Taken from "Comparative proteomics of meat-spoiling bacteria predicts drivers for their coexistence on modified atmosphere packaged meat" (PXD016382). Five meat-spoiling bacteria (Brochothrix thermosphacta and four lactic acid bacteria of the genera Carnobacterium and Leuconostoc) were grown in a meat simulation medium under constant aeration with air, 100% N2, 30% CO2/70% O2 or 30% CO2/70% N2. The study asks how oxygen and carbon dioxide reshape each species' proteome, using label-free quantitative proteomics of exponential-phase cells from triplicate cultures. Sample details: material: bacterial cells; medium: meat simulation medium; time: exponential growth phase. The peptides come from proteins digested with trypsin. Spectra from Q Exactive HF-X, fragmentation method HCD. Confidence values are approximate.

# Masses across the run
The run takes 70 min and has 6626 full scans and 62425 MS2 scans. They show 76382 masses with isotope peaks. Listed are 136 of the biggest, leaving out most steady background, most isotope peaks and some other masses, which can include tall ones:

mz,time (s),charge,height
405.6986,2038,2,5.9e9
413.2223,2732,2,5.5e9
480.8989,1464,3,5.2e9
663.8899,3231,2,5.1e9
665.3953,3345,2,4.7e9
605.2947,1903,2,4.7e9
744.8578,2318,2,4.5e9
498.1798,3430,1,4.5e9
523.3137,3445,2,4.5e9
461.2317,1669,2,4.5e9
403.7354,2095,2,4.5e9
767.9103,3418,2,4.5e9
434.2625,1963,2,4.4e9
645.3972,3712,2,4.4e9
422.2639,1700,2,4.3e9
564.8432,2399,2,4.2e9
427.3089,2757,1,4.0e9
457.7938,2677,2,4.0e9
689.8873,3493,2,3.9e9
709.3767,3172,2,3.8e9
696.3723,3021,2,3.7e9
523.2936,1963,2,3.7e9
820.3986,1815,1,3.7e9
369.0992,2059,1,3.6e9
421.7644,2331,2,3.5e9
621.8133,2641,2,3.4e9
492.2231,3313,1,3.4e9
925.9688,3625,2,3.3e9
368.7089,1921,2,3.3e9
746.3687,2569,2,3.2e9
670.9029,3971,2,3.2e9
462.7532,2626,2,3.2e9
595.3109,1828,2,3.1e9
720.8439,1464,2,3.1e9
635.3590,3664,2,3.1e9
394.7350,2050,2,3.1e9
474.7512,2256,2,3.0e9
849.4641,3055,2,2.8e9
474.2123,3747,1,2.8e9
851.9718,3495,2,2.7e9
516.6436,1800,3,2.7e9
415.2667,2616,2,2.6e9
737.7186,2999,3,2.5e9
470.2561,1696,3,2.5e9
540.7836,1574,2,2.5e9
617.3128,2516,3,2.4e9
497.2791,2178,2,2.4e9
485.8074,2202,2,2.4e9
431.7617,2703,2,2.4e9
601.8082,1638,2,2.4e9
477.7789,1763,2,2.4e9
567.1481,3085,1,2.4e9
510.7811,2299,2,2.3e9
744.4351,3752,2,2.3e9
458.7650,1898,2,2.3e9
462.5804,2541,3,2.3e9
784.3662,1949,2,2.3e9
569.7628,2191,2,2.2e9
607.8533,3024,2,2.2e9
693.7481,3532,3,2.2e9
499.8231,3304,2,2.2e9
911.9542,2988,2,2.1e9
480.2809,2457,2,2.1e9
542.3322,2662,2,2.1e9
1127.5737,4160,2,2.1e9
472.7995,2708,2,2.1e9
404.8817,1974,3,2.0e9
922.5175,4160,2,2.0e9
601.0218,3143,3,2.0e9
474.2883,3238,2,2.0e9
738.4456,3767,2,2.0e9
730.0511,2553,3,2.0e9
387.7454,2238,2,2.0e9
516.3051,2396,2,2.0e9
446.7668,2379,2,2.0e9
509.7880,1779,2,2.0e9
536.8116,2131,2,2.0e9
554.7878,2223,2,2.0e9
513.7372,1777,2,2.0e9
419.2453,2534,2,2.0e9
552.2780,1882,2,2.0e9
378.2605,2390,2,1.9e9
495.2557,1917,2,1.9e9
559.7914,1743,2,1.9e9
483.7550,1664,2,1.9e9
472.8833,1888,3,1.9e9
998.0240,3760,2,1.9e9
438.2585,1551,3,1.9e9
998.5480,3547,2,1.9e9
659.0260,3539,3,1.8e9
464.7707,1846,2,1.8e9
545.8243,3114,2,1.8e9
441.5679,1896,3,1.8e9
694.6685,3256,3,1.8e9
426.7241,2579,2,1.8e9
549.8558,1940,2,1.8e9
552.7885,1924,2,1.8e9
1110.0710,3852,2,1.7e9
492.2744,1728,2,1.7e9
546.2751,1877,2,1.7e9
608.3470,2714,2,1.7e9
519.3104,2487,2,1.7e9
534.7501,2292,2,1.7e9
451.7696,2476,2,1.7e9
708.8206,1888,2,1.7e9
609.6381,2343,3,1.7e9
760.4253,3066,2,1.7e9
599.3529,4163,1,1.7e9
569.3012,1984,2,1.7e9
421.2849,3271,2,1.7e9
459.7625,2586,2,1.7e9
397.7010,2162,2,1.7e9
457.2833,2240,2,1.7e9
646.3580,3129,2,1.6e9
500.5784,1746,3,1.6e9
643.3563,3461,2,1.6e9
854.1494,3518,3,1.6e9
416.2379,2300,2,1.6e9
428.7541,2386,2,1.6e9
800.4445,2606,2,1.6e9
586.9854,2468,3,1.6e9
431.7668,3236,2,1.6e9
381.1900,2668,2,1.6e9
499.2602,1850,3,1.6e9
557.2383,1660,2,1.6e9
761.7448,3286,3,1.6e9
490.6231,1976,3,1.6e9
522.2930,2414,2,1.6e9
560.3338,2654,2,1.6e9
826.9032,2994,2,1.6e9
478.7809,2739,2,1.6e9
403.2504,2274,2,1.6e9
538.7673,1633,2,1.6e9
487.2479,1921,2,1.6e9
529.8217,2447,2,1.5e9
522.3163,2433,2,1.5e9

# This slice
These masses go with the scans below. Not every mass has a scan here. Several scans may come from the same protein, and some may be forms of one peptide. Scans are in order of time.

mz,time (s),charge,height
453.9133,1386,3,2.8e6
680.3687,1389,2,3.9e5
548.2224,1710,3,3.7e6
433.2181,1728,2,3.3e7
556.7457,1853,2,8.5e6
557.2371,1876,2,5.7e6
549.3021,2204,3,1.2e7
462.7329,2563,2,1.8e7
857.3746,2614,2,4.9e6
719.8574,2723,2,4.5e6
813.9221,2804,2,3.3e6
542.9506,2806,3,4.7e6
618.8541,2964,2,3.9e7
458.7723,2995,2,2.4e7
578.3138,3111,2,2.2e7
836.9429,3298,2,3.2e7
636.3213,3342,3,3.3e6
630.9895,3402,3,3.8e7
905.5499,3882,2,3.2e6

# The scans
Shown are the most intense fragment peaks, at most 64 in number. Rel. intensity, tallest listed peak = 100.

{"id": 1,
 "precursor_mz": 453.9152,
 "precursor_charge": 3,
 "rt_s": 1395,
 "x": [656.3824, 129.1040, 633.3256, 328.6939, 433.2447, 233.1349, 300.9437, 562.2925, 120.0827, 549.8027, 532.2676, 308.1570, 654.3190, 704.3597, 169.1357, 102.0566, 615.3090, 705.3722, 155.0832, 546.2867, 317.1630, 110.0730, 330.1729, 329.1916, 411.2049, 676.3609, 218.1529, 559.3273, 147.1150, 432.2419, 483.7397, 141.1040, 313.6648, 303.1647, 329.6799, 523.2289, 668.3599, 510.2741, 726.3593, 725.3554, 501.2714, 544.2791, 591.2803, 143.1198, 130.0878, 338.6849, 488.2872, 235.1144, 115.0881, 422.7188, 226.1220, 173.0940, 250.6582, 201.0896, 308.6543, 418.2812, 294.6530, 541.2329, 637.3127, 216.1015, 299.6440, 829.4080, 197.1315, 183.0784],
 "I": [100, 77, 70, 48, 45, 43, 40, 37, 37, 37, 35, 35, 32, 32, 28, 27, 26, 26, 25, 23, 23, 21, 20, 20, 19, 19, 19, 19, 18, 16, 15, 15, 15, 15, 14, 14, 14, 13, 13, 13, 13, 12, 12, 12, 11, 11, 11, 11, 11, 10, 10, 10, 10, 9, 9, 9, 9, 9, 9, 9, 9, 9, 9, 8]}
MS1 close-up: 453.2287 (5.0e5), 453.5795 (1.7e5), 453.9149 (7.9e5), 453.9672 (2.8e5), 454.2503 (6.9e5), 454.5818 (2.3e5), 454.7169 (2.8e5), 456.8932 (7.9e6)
Fragment matches: 147.1150: y1 +K; 488.2872: y4 +NQV; 559.3273: y5 +A; 656.3824: y6 +P; 328.6939: y6++; 432.2419: b3 +FRQ; 546.2867: b4 +N; 633.3256: b5 +S; 317.1630: b5++; 704.3597: b6 +A; 129.1040: y1-H2O; 130.0878: y1-NH3; 615.3090: b5-H2O; 308.1570: b5-H2O++; 308.6543: b5-NH3++; 676.3609: a6; 411.2049: internal PANQ; 510.2741: internal PANQV; 120.0827: Imm-F
Interpretation: FRQNSAPANQVK
Estimated probability: 98%

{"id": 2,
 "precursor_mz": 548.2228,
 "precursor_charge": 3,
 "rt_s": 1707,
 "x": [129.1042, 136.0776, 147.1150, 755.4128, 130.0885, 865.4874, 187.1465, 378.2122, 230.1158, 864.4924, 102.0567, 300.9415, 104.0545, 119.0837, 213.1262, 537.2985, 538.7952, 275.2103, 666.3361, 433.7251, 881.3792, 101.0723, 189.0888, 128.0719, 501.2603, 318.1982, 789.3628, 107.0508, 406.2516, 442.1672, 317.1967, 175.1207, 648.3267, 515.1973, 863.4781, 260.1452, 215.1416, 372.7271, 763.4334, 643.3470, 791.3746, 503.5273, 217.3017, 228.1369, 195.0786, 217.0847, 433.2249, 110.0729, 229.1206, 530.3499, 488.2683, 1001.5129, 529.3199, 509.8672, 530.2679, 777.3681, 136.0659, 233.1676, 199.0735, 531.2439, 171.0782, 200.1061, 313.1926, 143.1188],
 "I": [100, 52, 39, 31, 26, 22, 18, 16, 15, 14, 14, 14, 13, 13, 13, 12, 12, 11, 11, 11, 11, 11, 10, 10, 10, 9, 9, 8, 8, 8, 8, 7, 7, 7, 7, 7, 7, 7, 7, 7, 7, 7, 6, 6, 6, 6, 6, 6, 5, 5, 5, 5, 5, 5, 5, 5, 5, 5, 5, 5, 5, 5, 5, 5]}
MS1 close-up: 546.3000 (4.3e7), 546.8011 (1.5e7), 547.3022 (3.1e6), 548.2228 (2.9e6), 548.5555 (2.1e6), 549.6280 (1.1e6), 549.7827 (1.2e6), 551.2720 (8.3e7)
Fragment matches: none
Interpretation: no peptide assigned

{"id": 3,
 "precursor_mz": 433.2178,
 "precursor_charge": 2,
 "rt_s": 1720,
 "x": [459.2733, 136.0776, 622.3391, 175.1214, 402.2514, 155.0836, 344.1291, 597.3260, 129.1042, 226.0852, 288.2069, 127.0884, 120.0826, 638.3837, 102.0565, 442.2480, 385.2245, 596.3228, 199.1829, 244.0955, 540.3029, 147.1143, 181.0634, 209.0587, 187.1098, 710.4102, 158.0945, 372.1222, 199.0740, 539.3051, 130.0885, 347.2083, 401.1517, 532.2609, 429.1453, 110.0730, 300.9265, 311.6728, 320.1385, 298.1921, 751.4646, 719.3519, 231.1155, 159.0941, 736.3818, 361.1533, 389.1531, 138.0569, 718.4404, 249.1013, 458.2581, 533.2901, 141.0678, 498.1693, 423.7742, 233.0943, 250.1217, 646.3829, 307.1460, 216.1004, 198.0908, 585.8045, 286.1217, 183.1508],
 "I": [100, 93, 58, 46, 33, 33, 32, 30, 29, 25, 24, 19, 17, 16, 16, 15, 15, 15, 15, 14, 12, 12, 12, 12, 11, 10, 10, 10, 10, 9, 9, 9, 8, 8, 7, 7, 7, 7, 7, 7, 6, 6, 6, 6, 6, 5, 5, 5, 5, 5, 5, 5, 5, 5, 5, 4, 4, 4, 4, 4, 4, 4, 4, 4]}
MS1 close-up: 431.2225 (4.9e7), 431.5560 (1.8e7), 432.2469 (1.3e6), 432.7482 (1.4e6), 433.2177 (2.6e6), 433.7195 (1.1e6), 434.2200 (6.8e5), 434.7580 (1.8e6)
Fragment matches: 175.1214: y1 +R; 288.2069: y2 +I; 402.2514: y3 +N; 459.2733: y4 +G; 622.3391: y5 +Y; 311.6728: y5++; 736.3818: y6 +N; 244.0955: b2 +EN; 158.0945: y1-NH3; 385.2245: y3-NH3; 442.2480: y4-NH3; 719.3519: y6-NH3; 226.0852: b2-H2O; 389.1531: b3-H2O; 102.0565: a1; 216.1004: a2; 136.0776: Imm-Y
Interpretation: ENYGNIR
Estimated probability: 99%

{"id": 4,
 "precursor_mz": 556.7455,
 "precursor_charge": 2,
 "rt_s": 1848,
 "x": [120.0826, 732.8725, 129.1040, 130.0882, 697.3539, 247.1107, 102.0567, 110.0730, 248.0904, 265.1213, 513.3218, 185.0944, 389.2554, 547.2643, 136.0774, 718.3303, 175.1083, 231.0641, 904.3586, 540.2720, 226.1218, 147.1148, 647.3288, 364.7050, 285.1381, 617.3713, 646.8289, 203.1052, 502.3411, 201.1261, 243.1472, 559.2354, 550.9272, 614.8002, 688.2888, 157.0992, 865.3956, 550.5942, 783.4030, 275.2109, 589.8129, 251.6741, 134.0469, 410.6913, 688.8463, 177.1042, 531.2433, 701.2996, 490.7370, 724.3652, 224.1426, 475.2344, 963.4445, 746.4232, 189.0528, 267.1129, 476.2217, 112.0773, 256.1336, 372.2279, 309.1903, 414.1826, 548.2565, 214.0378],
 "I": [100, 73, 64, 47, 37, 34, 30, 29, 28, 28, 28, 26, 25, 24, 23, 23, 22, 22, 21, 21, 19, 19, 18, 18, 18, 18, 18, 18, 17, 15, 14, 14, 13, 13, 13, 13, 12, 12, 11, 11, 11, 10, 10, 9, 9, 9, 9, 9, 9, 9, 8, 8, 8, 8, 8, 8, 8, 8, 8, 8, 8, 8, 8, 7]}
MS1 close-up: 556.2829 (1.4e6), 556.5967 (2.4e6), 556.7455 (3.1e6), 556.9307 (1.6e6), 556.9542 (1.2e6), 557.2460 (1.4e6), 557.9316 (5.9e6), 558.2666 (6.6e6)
Fragment matches: 134.0469: y1 +D; 248.0904: y2 +N; 476.2217: b4; 547.2643: b5 +A; 718.3303: b7 +NG; 865.3956: b8 +F; 231.0641: y2-NH3; 701.2996: b7-NH3; 120.0826: Imm-F
Interpretation: KMTDANGFND
Estimated probability: 99%

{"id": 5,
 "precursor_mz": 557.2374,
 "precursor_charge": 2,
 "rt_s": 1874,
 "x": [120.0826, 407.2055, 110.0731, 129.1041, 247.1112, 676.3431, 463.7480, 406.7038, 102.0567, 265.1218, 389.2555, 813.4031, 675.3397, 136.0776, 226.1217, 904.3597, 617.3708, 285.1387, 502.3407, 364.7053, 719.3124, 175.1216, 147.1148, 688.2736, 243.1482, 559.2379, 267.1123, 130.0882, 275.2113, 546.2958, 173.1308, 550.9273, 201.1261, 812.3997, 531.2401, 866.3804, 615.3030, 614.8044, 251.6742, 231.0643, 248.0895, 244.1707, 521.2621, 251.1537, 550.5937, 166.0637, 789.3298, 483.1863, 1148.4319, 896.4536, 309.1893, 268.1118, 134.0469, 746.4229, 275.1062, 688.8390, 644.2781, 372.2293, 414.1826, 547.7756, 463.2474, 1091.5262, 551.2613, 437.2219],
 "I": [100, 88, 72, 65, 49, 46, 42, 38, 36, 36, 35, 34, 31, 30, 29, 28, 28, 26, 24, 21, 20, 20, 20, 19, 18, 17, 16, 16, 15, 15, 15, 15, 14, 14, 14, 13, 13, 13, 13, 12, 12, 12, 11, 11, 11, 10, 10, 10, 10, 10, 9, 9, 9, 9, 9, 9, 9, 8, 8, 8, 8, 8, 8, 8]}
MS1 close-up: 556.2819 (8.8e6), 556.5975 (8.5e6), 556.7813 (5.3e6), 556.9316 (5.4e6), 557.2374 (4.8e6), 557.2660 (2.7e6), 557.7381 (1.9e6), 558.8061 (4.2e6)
Fragment matches: 134.0469: y1 +D; 248.0895: y2 +N; 719.3124: b7; 866.3804: b8 +F; 231.0643: y2-NH3; 265.1218: b5-H2O++; 644.2781: b6-H2O; 120.0826: Imm-F
Interpretation: KMTDAN(deam)GFND
Estimated probability: 35%

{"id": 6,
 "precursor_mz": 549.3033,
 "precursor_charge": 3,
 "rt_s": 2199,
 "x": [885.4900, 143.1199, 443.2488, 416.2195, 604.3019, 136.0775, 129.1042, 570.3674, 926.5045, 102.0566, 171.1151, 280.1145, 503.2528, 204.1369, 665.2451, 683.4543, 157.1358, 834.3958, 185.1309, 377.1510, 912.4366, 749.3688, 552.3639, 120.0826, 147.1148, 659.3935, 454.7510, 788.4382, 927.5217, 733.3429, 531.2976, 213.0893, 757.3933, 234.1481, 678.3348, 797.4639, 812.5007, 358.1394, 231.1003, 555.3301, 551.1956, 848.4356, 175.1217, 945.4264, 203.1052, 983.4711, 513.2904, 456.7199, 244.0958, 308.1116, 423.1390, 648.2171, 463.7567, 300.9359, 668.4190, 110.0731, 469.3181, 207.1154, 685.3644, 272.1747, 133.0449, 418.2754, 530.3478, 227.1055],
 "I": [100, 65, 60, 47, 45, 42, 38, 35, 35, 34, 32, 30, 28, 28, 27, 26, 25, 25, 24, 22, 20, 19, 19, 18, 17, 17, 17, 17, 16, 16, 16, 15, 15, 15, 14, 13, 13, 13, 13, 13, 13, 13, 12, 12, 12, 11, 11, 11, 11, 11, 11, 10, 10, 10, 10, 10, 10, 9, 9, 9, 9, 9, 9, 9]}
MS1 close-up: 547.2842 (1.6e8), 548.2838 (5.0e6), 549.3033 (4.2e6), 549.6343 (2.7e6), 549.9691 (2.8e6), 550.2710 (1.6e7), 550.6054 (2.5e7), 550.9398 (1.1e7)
Fragment matches: 147.1148: y1 +K; 204.1369: y2 +G; 416.2195: y4 +PD; 503.2528: y5 +S; 604.3019: y6 +T; 733.3429: y7 +E; 834.3958: y8 +T; 469.3181: b4; 570.3674: b5 +T; 683.4543: b6 +I; 812.5007: b7 +E; 129.1042: y1-H2O; 945.4264: y9-H2O; 120.0826: b2-H2O++; 513.2904: b9-NH3++; 102.0566: Imm-E
Interpretation: KQVLTIETETSPDGK
Estimated probability: 99%
Further peaks fit a co-eluting peptide: C(cam)FDQNVPEEINRK (3+, m/z 550.27): 308.1116: b2; 423.1390: b3; 530.3478: y4; 551.1956: b4; 659.3935: y5; 665.2451: b5; 788.4382: y6; 885.4900: y7

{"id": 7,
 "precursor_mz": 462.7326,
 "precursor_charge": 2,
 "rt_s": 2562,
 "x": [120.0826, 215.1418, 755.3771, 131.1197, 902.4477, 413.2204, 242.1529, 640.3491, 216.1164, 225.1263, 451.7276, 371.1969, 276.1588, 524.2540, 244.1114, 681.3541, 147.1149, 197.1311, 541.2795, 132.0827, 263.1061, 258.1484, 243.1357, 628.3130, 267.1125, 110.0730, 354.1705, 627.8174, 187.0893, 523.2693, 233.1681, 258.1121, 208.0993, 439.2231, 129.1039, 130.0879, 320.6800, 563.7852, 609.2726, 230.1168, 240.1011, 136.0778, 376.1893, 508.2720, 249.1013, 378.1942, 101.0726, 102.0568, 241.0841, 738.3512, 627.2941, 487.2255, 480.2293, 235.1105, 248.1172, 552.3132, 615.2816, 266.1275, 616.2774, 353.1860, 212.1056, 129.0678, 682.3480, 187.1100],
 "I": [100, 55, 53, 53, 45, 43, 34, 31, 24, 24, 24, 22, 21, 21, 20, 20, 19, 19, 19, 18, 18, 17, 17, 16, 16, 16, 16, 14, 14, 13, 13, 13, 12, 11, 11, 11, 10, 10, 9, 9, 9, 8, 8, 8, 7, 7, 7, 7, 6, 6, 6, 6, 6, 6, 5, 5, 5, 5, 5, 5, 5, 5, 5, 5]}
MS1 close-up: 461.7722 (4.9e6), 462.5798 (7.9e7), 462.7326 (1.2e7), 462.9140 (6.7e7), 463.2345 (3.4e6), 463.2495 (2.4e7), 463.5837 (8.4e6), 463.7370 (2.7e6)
Fragment matches: 147.1149: y1 +K; 276.1588: y2 +E; 439.2231: y3 +Y; 552.3132: y4 +I; 681.3541: y5 +E; 244.1114: b2 +GW; 129.1039: y1-H2O; 130.0879: y1-NH3; 258.1484: y2-H2O; 216.1164: a2; 102.0568: Imm-E; 136.0778: Imm-Y
Interpretation: GWEIYEK
Estimated probability: 90%
Further peaks fit a co-eluting peptide: LQELFDVQHEK (3+, m/z 462.58): 242.1529: b2; 371.1969: b3; 413.2204: y3; 541.2795: y4; 640.3491: y5; 755.3771: y6; 902.4477: y7

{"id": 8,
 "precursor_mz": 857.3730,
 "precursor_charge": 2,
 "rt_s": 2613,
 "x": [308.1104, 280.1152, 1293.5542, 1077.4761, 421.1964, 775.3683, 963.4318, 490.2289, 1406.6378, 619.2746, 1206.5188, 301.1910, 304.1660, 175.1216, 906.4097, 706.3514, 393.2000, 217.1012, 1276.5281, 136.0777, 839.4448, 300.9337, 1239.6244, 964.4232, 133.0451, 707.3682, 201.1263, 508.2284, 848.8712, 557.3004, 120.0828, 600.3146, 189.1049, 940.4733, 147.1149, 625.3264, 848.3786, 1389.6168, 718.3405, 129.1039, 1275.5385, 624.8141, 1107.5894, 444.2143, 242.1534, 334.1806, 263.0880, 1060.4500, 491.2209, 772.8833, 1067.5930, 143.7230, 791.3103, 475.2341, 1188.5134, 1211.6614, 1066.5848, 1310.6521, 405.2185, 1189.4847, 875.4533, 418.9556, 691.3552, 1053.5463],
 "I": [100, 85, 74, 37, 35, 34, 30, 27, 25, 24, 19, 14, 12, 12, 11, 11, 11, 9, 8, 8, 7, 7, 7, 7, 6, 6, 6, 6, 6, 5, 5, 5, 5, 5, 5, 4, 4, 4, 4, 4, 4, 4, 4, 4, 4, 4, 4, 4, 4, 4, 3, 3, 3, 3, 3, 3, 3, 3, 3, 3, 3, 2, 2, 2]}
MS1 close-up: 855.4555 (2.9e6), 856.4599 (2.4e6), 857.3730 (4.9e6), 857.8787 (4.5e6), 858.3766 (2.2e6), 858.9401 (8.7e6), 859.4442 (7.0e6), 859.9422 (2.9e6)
Fragment matches: 175.1216: y1 +R; 304.1660: y2 +E; 490.2289: y4 +GE; 619.2746: y5 +E; 718.3405: y6 +V; 775.3683: y7 +G; 906.4097: y8 +M; 963.4318: y9 +G; 1077.4761: y10 +N; 1206.5188: y11 +E; 1293.5542: y12 +S; 1406.6378: y13 +I; 308.1104: b2 +C(cam)F; 421.1964: b3 +I; 508.2284: b4 +S; 1060.4500: y10-NH3; 1188.5134: y11-H2O; 1189.4847: y11-NH3; 1275.5385: y12-H2O; 1276.5281: y12-NH3; 1389.6168: y13-NH3; 791.3103: b7-NH3; 133.0451: a1; 280.1152: a2; 393.2000: a3; 201.1263: internal IS; 444.2143: internal ISEN; 120.0828: Imm-F
Interpretation: C(cam)FISENGMGVEGEER
Estimated probability: 99%
Further peaks fit a co-eluting peptide: GLYAAGELTGGLHGENR (2+, m/z 857.94): 334.1806: b3; 405.2185: b4; 475.2341: y4; 940.4733: y9; 1239.6244: y12; 1310.6521: y13

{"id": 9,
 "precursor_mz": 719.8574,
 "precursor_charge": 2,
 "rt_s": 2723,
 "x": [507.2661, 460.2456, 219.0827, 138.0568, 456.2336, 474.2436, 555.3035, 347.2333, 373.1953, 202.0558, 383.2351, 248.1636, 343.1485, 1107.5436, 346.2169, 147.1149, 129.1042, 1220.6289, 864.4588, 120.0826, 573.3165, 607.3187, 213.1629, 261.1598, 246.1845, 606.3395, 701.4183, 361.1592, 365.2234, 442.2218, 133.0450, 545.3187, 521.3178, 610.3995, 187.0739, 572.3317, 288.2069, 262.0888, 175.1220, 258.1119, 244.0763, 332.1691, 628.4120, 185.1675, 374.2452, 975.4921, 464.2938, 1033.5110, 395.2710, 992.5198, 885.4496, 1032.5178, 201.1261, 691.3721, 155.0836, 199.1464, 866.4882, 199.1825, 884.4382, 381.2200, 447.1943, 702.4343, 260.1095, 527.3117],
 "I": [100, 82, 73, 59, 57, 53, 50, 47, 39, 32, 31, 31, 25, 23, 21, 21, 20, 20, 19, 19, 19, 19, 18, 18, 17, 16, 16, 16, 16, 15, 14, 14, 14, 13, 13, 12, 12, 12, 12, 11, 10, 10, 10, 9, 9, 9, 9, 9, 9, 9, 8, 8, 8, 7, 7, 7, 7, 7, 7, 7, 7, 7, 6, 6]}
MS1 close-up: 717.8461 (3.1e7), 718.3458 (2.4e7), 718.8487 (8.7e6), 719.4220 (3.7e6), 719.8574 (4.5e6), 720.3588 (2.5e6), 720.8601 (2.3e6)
Fragment matches: 147.1149: y1 +K; 248.1636: y2 +T; 460.2456: y4 +PD; 607.3187: y5 +F; 864.4588: y8 +GSL; 992.5198: y9 +Q; 1107.5436: y10 +D; 1220.6289: y11 +I; 219.0827: b2 +AM(ox); 332.1691: b3 +I; 447.1943: b4 +D; 129.1042: y1-H2O; 975.4921: y9-NH3; 155.0836: b2-CH4SO; 120.0826: Imm-F
Interpretation: AM(ox)IDQGSLFPDTK
Estimated probability: 99%

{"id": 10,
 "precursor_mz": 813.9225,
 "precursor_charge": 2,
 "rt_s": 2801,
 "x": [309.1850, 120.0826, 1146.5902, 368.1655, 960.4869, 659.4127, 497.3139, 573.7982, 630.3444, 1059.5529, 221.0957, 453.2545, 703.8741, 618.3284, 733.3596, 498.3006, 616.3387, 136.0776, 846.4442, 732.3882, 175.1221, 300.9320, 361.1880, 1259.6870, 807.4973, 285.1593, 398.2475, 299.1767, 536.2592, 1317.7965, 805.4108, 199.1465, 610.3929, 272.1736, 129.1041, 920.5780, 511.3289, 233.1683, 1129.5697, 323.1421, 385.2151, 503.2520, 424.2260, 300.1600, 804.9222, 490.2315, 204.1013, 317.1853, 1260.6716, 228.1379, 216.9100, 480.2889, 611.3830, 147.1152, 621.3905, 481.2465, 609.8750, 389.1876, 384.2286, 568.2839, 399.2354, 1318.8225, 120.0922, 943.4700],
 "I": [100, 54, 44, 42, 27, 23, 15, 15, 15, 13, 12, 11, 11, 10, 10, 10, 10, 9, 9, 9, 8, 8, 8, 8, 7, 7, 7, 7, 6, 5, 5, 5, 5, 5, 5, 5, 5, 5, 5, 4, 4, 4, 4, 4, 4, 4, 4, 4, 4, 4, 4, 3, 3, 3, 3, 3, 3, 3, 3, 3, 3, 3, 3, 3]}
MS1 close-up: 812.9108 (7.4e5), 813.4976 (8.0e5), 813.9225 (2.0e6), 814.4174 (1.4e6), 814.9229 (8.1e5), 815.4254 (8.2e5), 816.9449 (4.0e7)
Fragment matches: 175.1221: y1 +R; 361.1880: y3 +GE; 490.2315: y4 +E; 618.3284: y5 +K; 733.3596: y6 +D; 846.4442: y7 +L; 960.4869: y8 +N; 1059.5529: y9 +V; 1146.5902: y10 +S; 573.7982: y10++; 1259.6870: y11 +I; 630.3444: y11++; 703.8741: y12++ +F; 732.3882: y13++ +G; 221.0957: b2 +YG; 368.1655: b3 +F; 481.2465: b4 +I; 568.2839: b5 +S; 1129.5697: y10-NH3; 453.2545: a4; 804.9222: parent-H2O++; 805.4108: parent-NH3++; 228.1379: internal NL; 120.0826: Imm-F; 136.0776: Imm-Y
Interpretation: YGFISVNLDKEGER
Estimated probability: 99%

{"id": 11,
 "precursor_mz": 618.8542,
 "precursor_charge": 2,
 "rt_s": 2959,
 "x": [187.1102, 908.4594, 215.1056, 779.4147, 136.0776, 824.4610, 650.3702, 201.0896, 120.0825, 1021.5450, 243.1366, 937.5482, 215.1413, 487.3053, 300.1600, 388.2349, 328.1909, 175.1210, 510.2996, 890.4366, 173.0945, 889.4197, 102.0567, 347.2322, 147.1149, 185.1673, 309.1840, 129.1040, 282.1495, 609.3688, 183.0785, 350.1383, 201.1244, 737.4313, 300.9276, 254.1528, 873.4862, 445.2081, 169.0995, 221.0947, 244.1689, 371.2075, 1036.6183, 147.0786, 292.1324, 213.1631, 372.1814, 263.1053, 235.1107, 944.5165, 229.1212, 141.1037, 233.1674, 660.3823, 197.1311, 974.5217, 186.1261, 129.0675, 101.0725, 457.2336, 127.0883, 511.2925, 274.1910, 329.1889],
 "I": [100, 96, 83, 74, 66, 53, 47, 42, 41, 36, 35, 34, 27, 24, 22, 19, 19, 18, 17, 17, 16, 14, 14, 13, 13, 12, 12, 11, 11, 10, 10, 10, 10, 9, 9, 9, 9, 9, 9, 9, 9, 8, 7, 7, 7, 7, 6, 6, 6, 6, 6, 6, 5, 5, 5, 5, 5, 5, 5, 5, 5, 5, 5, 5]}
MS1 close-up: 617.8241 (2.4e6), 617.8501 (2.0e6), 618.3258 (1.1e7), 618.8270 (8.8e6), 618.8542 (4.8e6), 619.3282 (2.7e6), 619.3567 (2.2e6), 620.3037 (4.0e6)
Fragment matches: 147.1149: y1 +K; 347.2322: y3 +SL; 510.2996: y4 +Y; 609.3688: y5 +V; 737.4313: y6 +Q; 824.4610: y7 +S; 937.5482: y8 +L; 1036.6183: y9 +V; 201.0896: b2 +EA; 300.1600: b3 +V; 129.1040: y1-H2O; 183.0785: b2-H2O; 282.1495: b3-H2O; 102.0567: a1; 173.0945: a2; 329.1889: internal LSQ; 101.0725: Imm-Q; 136.0776: Imm-Y
Interpretation: EAVLSQVYSLK
Estimated probability: 99%
Further peaks fit a co-eluting peptide: DVIEEYVNVR (2+, m/z 618.32): 175.1210: y1; 215.1056: b2; 274.1910: y2; 328.1909: b3; 388.2349: y3; 457.2336: b4; 487.3053: y4; 650.3702: y5; 779.4147: y6; 908.4594: y7; 1021.5450: y8

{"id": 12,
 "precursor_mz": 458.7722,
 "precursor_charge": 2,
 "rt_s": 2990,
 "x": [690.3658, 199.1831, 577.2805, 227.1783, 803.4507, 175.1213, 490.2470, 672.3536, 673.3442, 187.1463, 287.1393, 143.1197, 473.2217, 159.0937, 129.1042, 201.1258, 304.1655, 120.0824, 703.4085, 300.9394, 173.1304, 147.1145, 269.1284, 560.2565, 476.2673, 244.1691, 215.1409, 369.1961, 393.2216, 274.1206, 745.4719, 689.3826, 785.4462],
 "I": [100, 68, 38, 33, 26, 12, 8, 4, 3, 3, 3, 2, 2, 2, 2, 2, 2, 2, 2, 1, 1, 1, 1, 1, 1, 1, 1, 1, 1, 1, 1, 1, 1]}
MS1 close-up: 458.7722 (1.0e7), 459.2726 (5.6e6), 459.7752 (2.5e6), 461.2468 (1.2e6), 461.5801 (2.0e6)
Fragment matches: 175.1213: y1 +R; 304.1655: y2 +E; 490.2470: y3 +W; 577.2805: y4 +S; 690.3658: y5 +L; 803.4507: y6 +L; 227.1783: b2 +IL; 287.1393: y2-NH3; 473.2217: y3-NH3; 560.2565: y4-NH3; 672.3536: y5-H2O; 673.3442: y5-NH3; 785.4462: y6-H2O; 393.2216: y6-H2O++; 199.1831: a2; 173.1304: internal LS-CO; 201.1258: internal LS; 274.1206: internal SW; 159.0937: Imm-W
Interpretation: ILLSWER
Estimated probability: 99%

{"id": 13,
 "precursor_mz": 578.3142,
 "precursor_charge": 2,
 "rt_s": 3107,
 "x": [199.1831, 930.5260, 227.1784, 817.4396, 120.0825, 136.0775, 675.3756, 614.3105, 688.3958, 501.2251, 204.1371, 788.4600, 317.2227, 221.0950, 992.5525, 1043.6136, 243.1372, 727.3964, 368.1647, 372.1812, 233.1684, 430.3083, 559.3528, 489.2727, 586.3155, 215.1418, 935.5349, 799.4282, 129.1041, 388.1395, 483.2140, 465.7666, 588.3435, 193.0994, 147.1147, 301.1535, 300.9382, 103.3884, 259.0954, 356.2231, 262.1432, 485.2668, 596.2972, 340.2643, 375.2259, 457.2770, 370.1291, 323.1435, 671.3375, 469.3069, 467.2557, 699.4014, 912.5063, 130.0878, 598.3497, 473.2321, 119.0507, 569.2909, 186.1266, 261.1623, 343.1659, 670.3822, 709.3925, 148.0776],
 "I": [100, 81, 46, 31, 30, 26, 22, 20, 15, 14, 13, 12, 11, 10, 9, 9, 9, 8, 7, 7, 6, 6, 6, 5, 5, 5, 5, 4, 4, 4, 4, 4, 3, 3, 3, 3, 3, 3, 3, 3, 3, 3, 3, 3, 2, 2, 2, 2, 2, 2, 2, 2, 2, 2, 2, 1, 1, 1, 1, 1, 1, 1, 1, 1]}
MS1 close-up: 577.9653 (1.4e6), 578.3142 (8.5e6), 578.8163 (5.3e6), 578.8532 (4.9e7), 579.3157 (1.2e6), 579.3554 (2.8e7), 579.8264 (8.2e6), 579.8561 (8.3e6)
Compared with scan 10, this peptide measures about 471.22 Da lighter. The peaks in common include that scan's b2 and b3. Moved by the same mass: scan 10's y5 to 147.1147 (y1 here), y6 to 262.1432 (y2 here), y7 to 375.2259 (y3 here), y8 to 489.2727 (y4 here), y9 to 588.3435 (y5 here).
Fragment matches: 147.1147: y1 +K; 262.1432: y2 +D; 375.2259: y3 +L; 489.2727: y4 +N; 588.3435: y5 +V; 675.3756: y6 +S; 788.4600: y7 +I; 935.5349: y8 +F; 992.5525: y9 +G; 221.0950: b2 +YG; 368.1647: b3 +F; 129.1041: y1-H2O; 130.0878: y1-NH3; 193.0994: a2; 301.1535: internal SVN; 343.1659: internal NLD; 120.0825: Imm-F; 136.0775: Imm-Y
Interpretation: YGFISVNLDK
Estimated probability: 99%
Further peaks fit a co-eluting peptide: IIIEEELIGK (2+, m/z 578.85): 204.1371: y2; 227.1784: b2; 317.2227: y3; 340.2643: b3; 430.3083: y4; 469.3069: b4; 559.3528: y5; 598.3497: b5; 688.3958: y6; 727.3964: b6; 817.4396: y7; 930.5260: y8; 1043.6136: y9

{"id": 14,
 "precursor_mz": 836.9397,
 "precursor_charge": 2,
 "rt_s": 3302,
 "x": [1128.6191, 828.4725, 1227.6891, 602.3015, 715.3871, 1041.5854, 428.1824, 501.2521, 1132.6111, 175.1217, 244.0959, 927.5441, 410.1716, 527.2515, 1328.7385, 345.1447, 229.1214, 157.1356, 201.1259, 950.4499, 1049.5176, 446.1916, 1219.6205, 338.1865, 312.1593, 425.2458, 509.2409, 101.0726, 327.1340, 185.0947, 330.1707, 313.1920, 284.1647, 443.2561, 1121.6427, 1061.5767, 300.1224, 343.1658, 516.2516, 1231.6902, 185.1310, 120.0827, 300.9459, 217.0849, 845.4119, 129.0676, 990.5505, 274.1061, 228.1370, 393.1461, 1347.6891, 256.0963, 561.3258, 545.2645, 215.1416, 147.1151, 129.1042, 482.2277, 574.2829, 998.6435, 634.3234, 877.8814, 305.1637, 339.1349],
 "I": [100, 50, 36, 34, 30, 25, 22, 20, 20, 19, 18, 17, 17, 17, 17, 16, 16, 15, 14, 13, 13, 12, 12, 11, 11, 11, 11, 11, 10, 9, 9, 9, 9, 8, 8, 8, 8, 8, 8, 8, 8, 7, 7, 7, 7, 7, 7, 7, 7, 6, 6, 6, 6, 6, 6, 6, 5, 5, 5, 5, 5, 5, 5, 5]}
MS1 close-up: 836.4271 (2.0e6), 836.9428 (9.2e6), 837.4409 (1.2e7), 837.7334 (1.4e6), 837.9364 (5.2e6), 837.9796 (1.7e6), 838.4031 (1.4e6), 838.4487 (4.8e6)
Fragment matches: 175.1217: y1 +R; 338.1865: y2 +Y; 501.2521: y3 +Y; 602.3015: y4 +T; 715.3871: y5 +L; 828.4725: y6 +L; 927.5441: y7 +V; 1041.5854: y8 +N; 1128.6191: y9 +S; 1227.6891: y10 +V; 1328.7385: y11 +T; 129.0676: b2 +AG; 244.0959: b3 +D; 345.1447: b4 +T; 446.1916: b5 +T; 545.2645: b6 +V; 845.4119: b9 +SNV; 327.1340: b4-H2O; 428.1824: b5-H2O; 527.2515: b6-H2O; 101.0726: a2; 201.1259: internal TV; 215.1416: internal LT; 217.0849: internal DT; 256.0963: internal GDT-H2O; 274.1061: internal GDT
Interpretation: AGDTTVSNVLLTYYR
Estimated probability: 99%

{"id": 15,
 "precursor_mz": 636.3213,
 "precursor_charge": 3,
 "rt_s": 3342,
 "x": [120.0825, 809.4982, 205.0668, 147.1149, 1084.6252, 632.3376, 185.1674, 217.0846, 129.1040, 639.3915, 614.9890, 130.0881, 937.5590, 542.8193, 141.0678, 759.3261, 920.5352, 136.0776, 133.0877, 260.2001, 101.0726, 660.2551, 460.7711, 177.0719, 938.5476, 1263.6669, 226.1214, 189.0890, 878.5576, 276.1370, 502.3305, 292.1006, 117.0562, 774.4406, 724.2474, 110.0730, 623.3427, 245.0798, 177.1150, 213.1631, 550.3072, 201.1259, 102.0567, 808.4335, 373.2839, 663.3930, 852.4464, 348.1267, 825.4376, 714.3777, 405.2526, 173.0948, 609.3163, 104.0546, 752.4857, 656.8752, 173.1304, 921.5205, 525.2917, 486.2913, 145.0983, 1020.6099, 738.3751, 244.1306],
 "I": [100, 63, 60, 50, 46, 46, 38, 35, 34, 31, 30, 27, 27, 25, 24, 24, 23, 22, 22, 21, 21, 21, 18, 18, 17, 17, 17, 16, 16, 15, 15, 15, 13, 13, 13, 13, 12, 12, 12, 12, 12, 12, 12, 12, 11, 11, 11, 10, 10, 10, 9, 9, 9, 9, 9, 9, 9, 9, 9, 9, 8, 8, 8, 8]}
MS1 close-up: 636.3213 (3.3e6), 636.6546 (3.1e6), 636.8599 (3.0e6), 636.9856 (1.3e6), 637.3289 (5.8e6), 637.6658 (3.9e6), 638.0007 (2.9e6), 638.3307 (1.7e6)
Fragment matches: 147.1149: y1 +K; 260.2001: y2 +I; 373.2839: y3 +L; 502.3305: y4 +E; 639.3915: y5 +H; 809.4982: y7 +GI; 405.2526: y7++; 937.5590: y8 +Q; 1084.6252: y9 +F; 542.8193: y9++; 656.8752: y11++ +Q(deam)V; 808.4335: y14++ +STD; 205.0668: b2 +M(ox)G; 292.1006: b3 +S; 129.1040: y1-H2O; 130.0881: y1-NH3; 920.5352: y8-NH3; 460.7711: y8-NH3++; 141.0678: b2-CH4SO; 660.2551: b7-CH4SO; 759.3261: b14-NH3++; 177.0719: a2; 614.9890: parent-CH4SO+++; 189.0890: internal ST; 217.0846: internal TD; 245.0798: internal DQ(deam); 276.1370: internal FQ; 101.0726: Imm-Q; 102.0567: Imm-E; 104.0546: Imm-M; 110.0730: Imm-H; 120.0825: Imm-F
Interpretation: M(ox)GSSTDQ(deam)VFQGIHELIK
Estimated probability: 98%

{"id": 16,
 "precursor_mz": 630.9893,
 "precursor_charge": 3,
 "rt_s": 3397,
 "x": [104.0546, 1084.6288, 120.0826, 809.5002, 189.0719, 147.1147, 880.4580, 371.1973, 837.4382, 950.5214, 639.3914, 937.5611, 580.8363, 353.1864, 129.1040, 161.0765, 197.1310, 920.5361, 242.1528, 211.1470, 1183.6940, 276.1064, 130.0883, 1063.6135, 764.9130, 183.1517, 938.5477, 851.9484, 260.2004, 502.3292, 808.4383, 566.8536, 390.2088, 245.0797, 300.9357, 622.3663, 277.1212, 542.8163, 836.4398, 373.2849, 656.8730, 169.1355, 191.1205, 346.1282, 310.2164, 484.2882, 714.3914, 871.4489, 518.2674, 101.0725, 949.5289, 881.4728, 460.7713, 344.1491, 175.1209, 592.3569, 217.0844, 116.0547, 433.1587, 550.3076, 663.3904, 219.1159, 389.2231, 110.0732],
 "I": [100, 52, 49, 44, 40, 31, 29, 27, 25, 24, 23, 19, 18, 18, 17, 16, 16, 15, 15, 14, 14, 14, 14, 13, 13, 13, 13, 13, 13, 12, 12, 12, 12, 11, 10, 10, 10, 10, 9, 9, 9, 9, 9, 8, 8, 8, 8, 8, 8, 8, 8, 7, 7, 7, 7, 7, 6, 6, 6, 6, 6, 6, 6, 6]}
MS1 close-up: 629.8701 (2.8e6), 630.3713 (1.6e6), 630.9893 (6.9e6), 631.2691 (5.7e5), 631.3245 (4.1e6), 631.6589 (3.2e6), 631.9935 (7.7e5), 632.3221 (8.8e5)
Compared with scan 15, the neutral mass is about 16.00 Da lighter. Recurring here: that scan's y4, y5, y7, y8, y9, y9++, y11++ and y14++. Shifted by that mass: scan 15's b2 to 189.0719, b3 to 276.1064.
Fragment matches: 147.1147: y1 +K; 260.2004: y2 +I; 373.2849: y3 +L; 502.3292: y4 +E; 639.3914: y5 +H; 809.5002: y7 +GI; 937.5611: y8 +Q; 1084.6288: y9 +F; 542.8163: y9++; 1183.6940: y10 +V; 592.3569: y10++; 656.8730: y11++ +Q(deam); 714.3914: y12++ +D; 764.9130: y13++ +T; 808.4383: y14++ +S; 851.9484: y15++ +S; 880.4580: y16++ +G; 189.0719: b2 +MG; 276.1064: b3 +S; 129.1040: y1-H2O; 130.0883: y1-NH3; 622.3663: y5-NH3; 920.5361: y8-NH3; 460.7713: y8-NH3++; 871.4489: y16-H2O++; 161.0765: a2; 217.0844: internal TD; 245.0797: internal DQ(deam); 344.1491: internal DQ(deam)V; 346.1282: internal TDQ(deam); 101.0725: Imm-Q; 104.0546: Imm-M; 110.0732: Imm-H; 120.0826: Imm-F
Interpretation: MGSSTDQ(deam)VFQGIHELIK
Estimated probability: 98%

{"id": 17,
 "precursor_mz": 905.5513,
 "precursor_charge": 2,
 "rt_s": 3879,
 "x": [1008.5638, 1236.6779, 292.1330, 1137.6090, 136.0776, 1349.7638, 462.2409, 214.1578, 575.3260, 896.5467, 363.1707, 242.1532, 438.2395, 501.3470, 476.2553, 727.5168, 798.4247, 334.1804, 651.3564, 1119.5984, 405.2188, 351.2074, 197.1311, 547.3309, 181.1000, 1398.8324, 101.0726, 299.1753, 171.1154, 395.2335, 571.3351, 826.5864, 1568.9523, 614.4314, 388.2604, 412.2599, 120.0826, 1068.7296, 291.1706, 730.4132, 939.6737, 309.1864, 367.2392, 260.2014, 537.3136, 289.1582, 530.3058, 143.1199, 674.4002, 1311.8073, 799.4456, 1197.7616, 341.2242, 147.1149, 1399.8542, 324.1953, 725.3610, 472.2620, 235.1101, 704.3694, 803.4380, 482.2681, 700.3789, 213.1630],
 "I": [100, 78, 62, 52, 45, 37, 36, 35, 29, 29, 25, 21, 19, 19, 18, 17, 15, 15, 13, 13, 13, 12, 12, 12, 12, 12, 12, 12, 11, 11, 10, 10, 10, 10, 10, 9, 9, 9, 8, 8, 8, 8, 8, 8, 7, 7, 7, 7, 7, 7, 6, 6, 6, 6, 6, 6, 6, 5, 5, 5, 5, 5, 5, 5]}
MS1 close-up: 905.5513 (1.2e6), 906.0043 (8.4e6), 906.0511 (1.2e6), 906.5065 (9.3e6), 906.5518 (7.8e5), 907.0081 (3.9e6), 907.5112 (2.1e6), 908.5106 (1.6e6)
Fragment matches: 147.1149: y1 +K; 260.2014: y2 +L; 388.2604: y3 +Q; 501.3470: y4 +I; 614.4314: y5 +I; 727.5168: y6 +L; 826.5864: y7 +V; 939.6737: y8 +L; 1197.7616: y10 +EE; 1311.8073: y11 +N; 1398.8324: y12 +S; 1568.9523: y14 +GL; 242.1532: b2 +QI; 299.1753: b3 +G; 412.2599: b4 +L; 395.2335: b4-NH3; 482.2681: b5-NH3; 725.3610: b7-NH3; 101.0726: a1; 214.1578: a2; 896.5467: parent-H2O++
Interpretation: QIGLSNEELVLIIQLK
Estimated probability: 99%

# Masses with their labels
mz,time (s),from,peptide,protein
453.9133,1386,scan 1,FRQNSAPANQVK,DnaD domain-containing protein (A0AAW9JXY4)
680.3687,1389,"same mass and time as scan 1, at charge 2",FRQNSAPANQVK,DnaD domain-containing protein (A0AAW9JXY4)
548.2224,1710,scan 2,no label,-
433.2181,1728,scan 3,ENYGNIR,Glycoside hydrolase family 1 protein (A0AAW9JNN0)
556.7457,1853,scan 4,KMTDANGFND,Glycoside hydrolase family 1 protein (A0AAW9JNN0)
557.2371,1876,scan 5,KMTDAN(deam)GFND (only a guess),"Glycoside hydrolase family 1 protein (A0AAW9JNN0), if the peptide is right"
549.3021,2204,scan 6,KQVLTIETETSPDGK,DnaD domain-containing protein (A0AAW9JXY4)
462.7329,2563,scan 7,GWEIYEK,Glycoside hydrolase family 1 protein (A0AAW9JNN0)
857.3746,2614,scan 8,C(cam)FISENGMGVEGEER,Glycoside hydrolase family 1 protein (A0AAW9JNN0)
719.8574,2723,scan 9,AM(ox)IDQGSLFPDTK,DnaD domain-containing protein (A0AAW9JXY4)
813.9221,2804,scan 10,YGFISVNLDKEGER,Glycoside hydrolase family 1 protein (A0AAW9JNN0)
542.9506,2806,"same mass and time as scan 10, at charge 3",YGFISVNLDKEGER,Glycoside hydrolase family 1 protein (A0AAW9JNN0)
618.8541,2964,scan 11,EAVLSQVYSLK,DnaD domain-containing protein (A0AAW9JXY4)
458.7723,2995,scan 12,ILLSWER,DnaD domain-containing protein (A0AAW9JXY4)
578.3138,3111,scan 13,YGFISVNLDK,Glycoside hydrolase family 1 protein (A0AAW9JNN0)
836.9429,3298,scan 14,AGDTTVSNVLLTYYR,DnaD domain-containing protein (A0AAW9JXY4)
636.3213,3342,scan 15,M(ox)GSSTDQ(deam)VFQGIHELIK,DnaD domain-containing protein (A0AAW9JXY4)
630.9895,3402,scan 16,MGSSTDQ(deam)VFQGIHELIK,DnaD domain-containing protein (A0AAW9JXY4)
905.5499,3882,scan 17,QIGLSNEELVLIIQLK,DnaD domain-containing protein (A0AAW9JXY4)

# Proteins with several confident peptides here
- Scans 1, 6, 9, 11, 12, 14, 15, 16 and 17: 8 peptides of DnaD domain-containing protein (RAK27_17670, A0AAW9JXY4). These scans cover residues 12-55, 61-92, 169-179, 184-190 and 206-217 of its 237 residues.
- Scans 3, 4, 7, 8, 10 and 13: 6 peptides of Glycoside hydrolase family 1 protein (RAK27_00820, A0AAW9JNN0). These scans cover residues 338-344, 355-376, 432-445 and 456-465 of its 465 residues. Scan 5 may belong here too.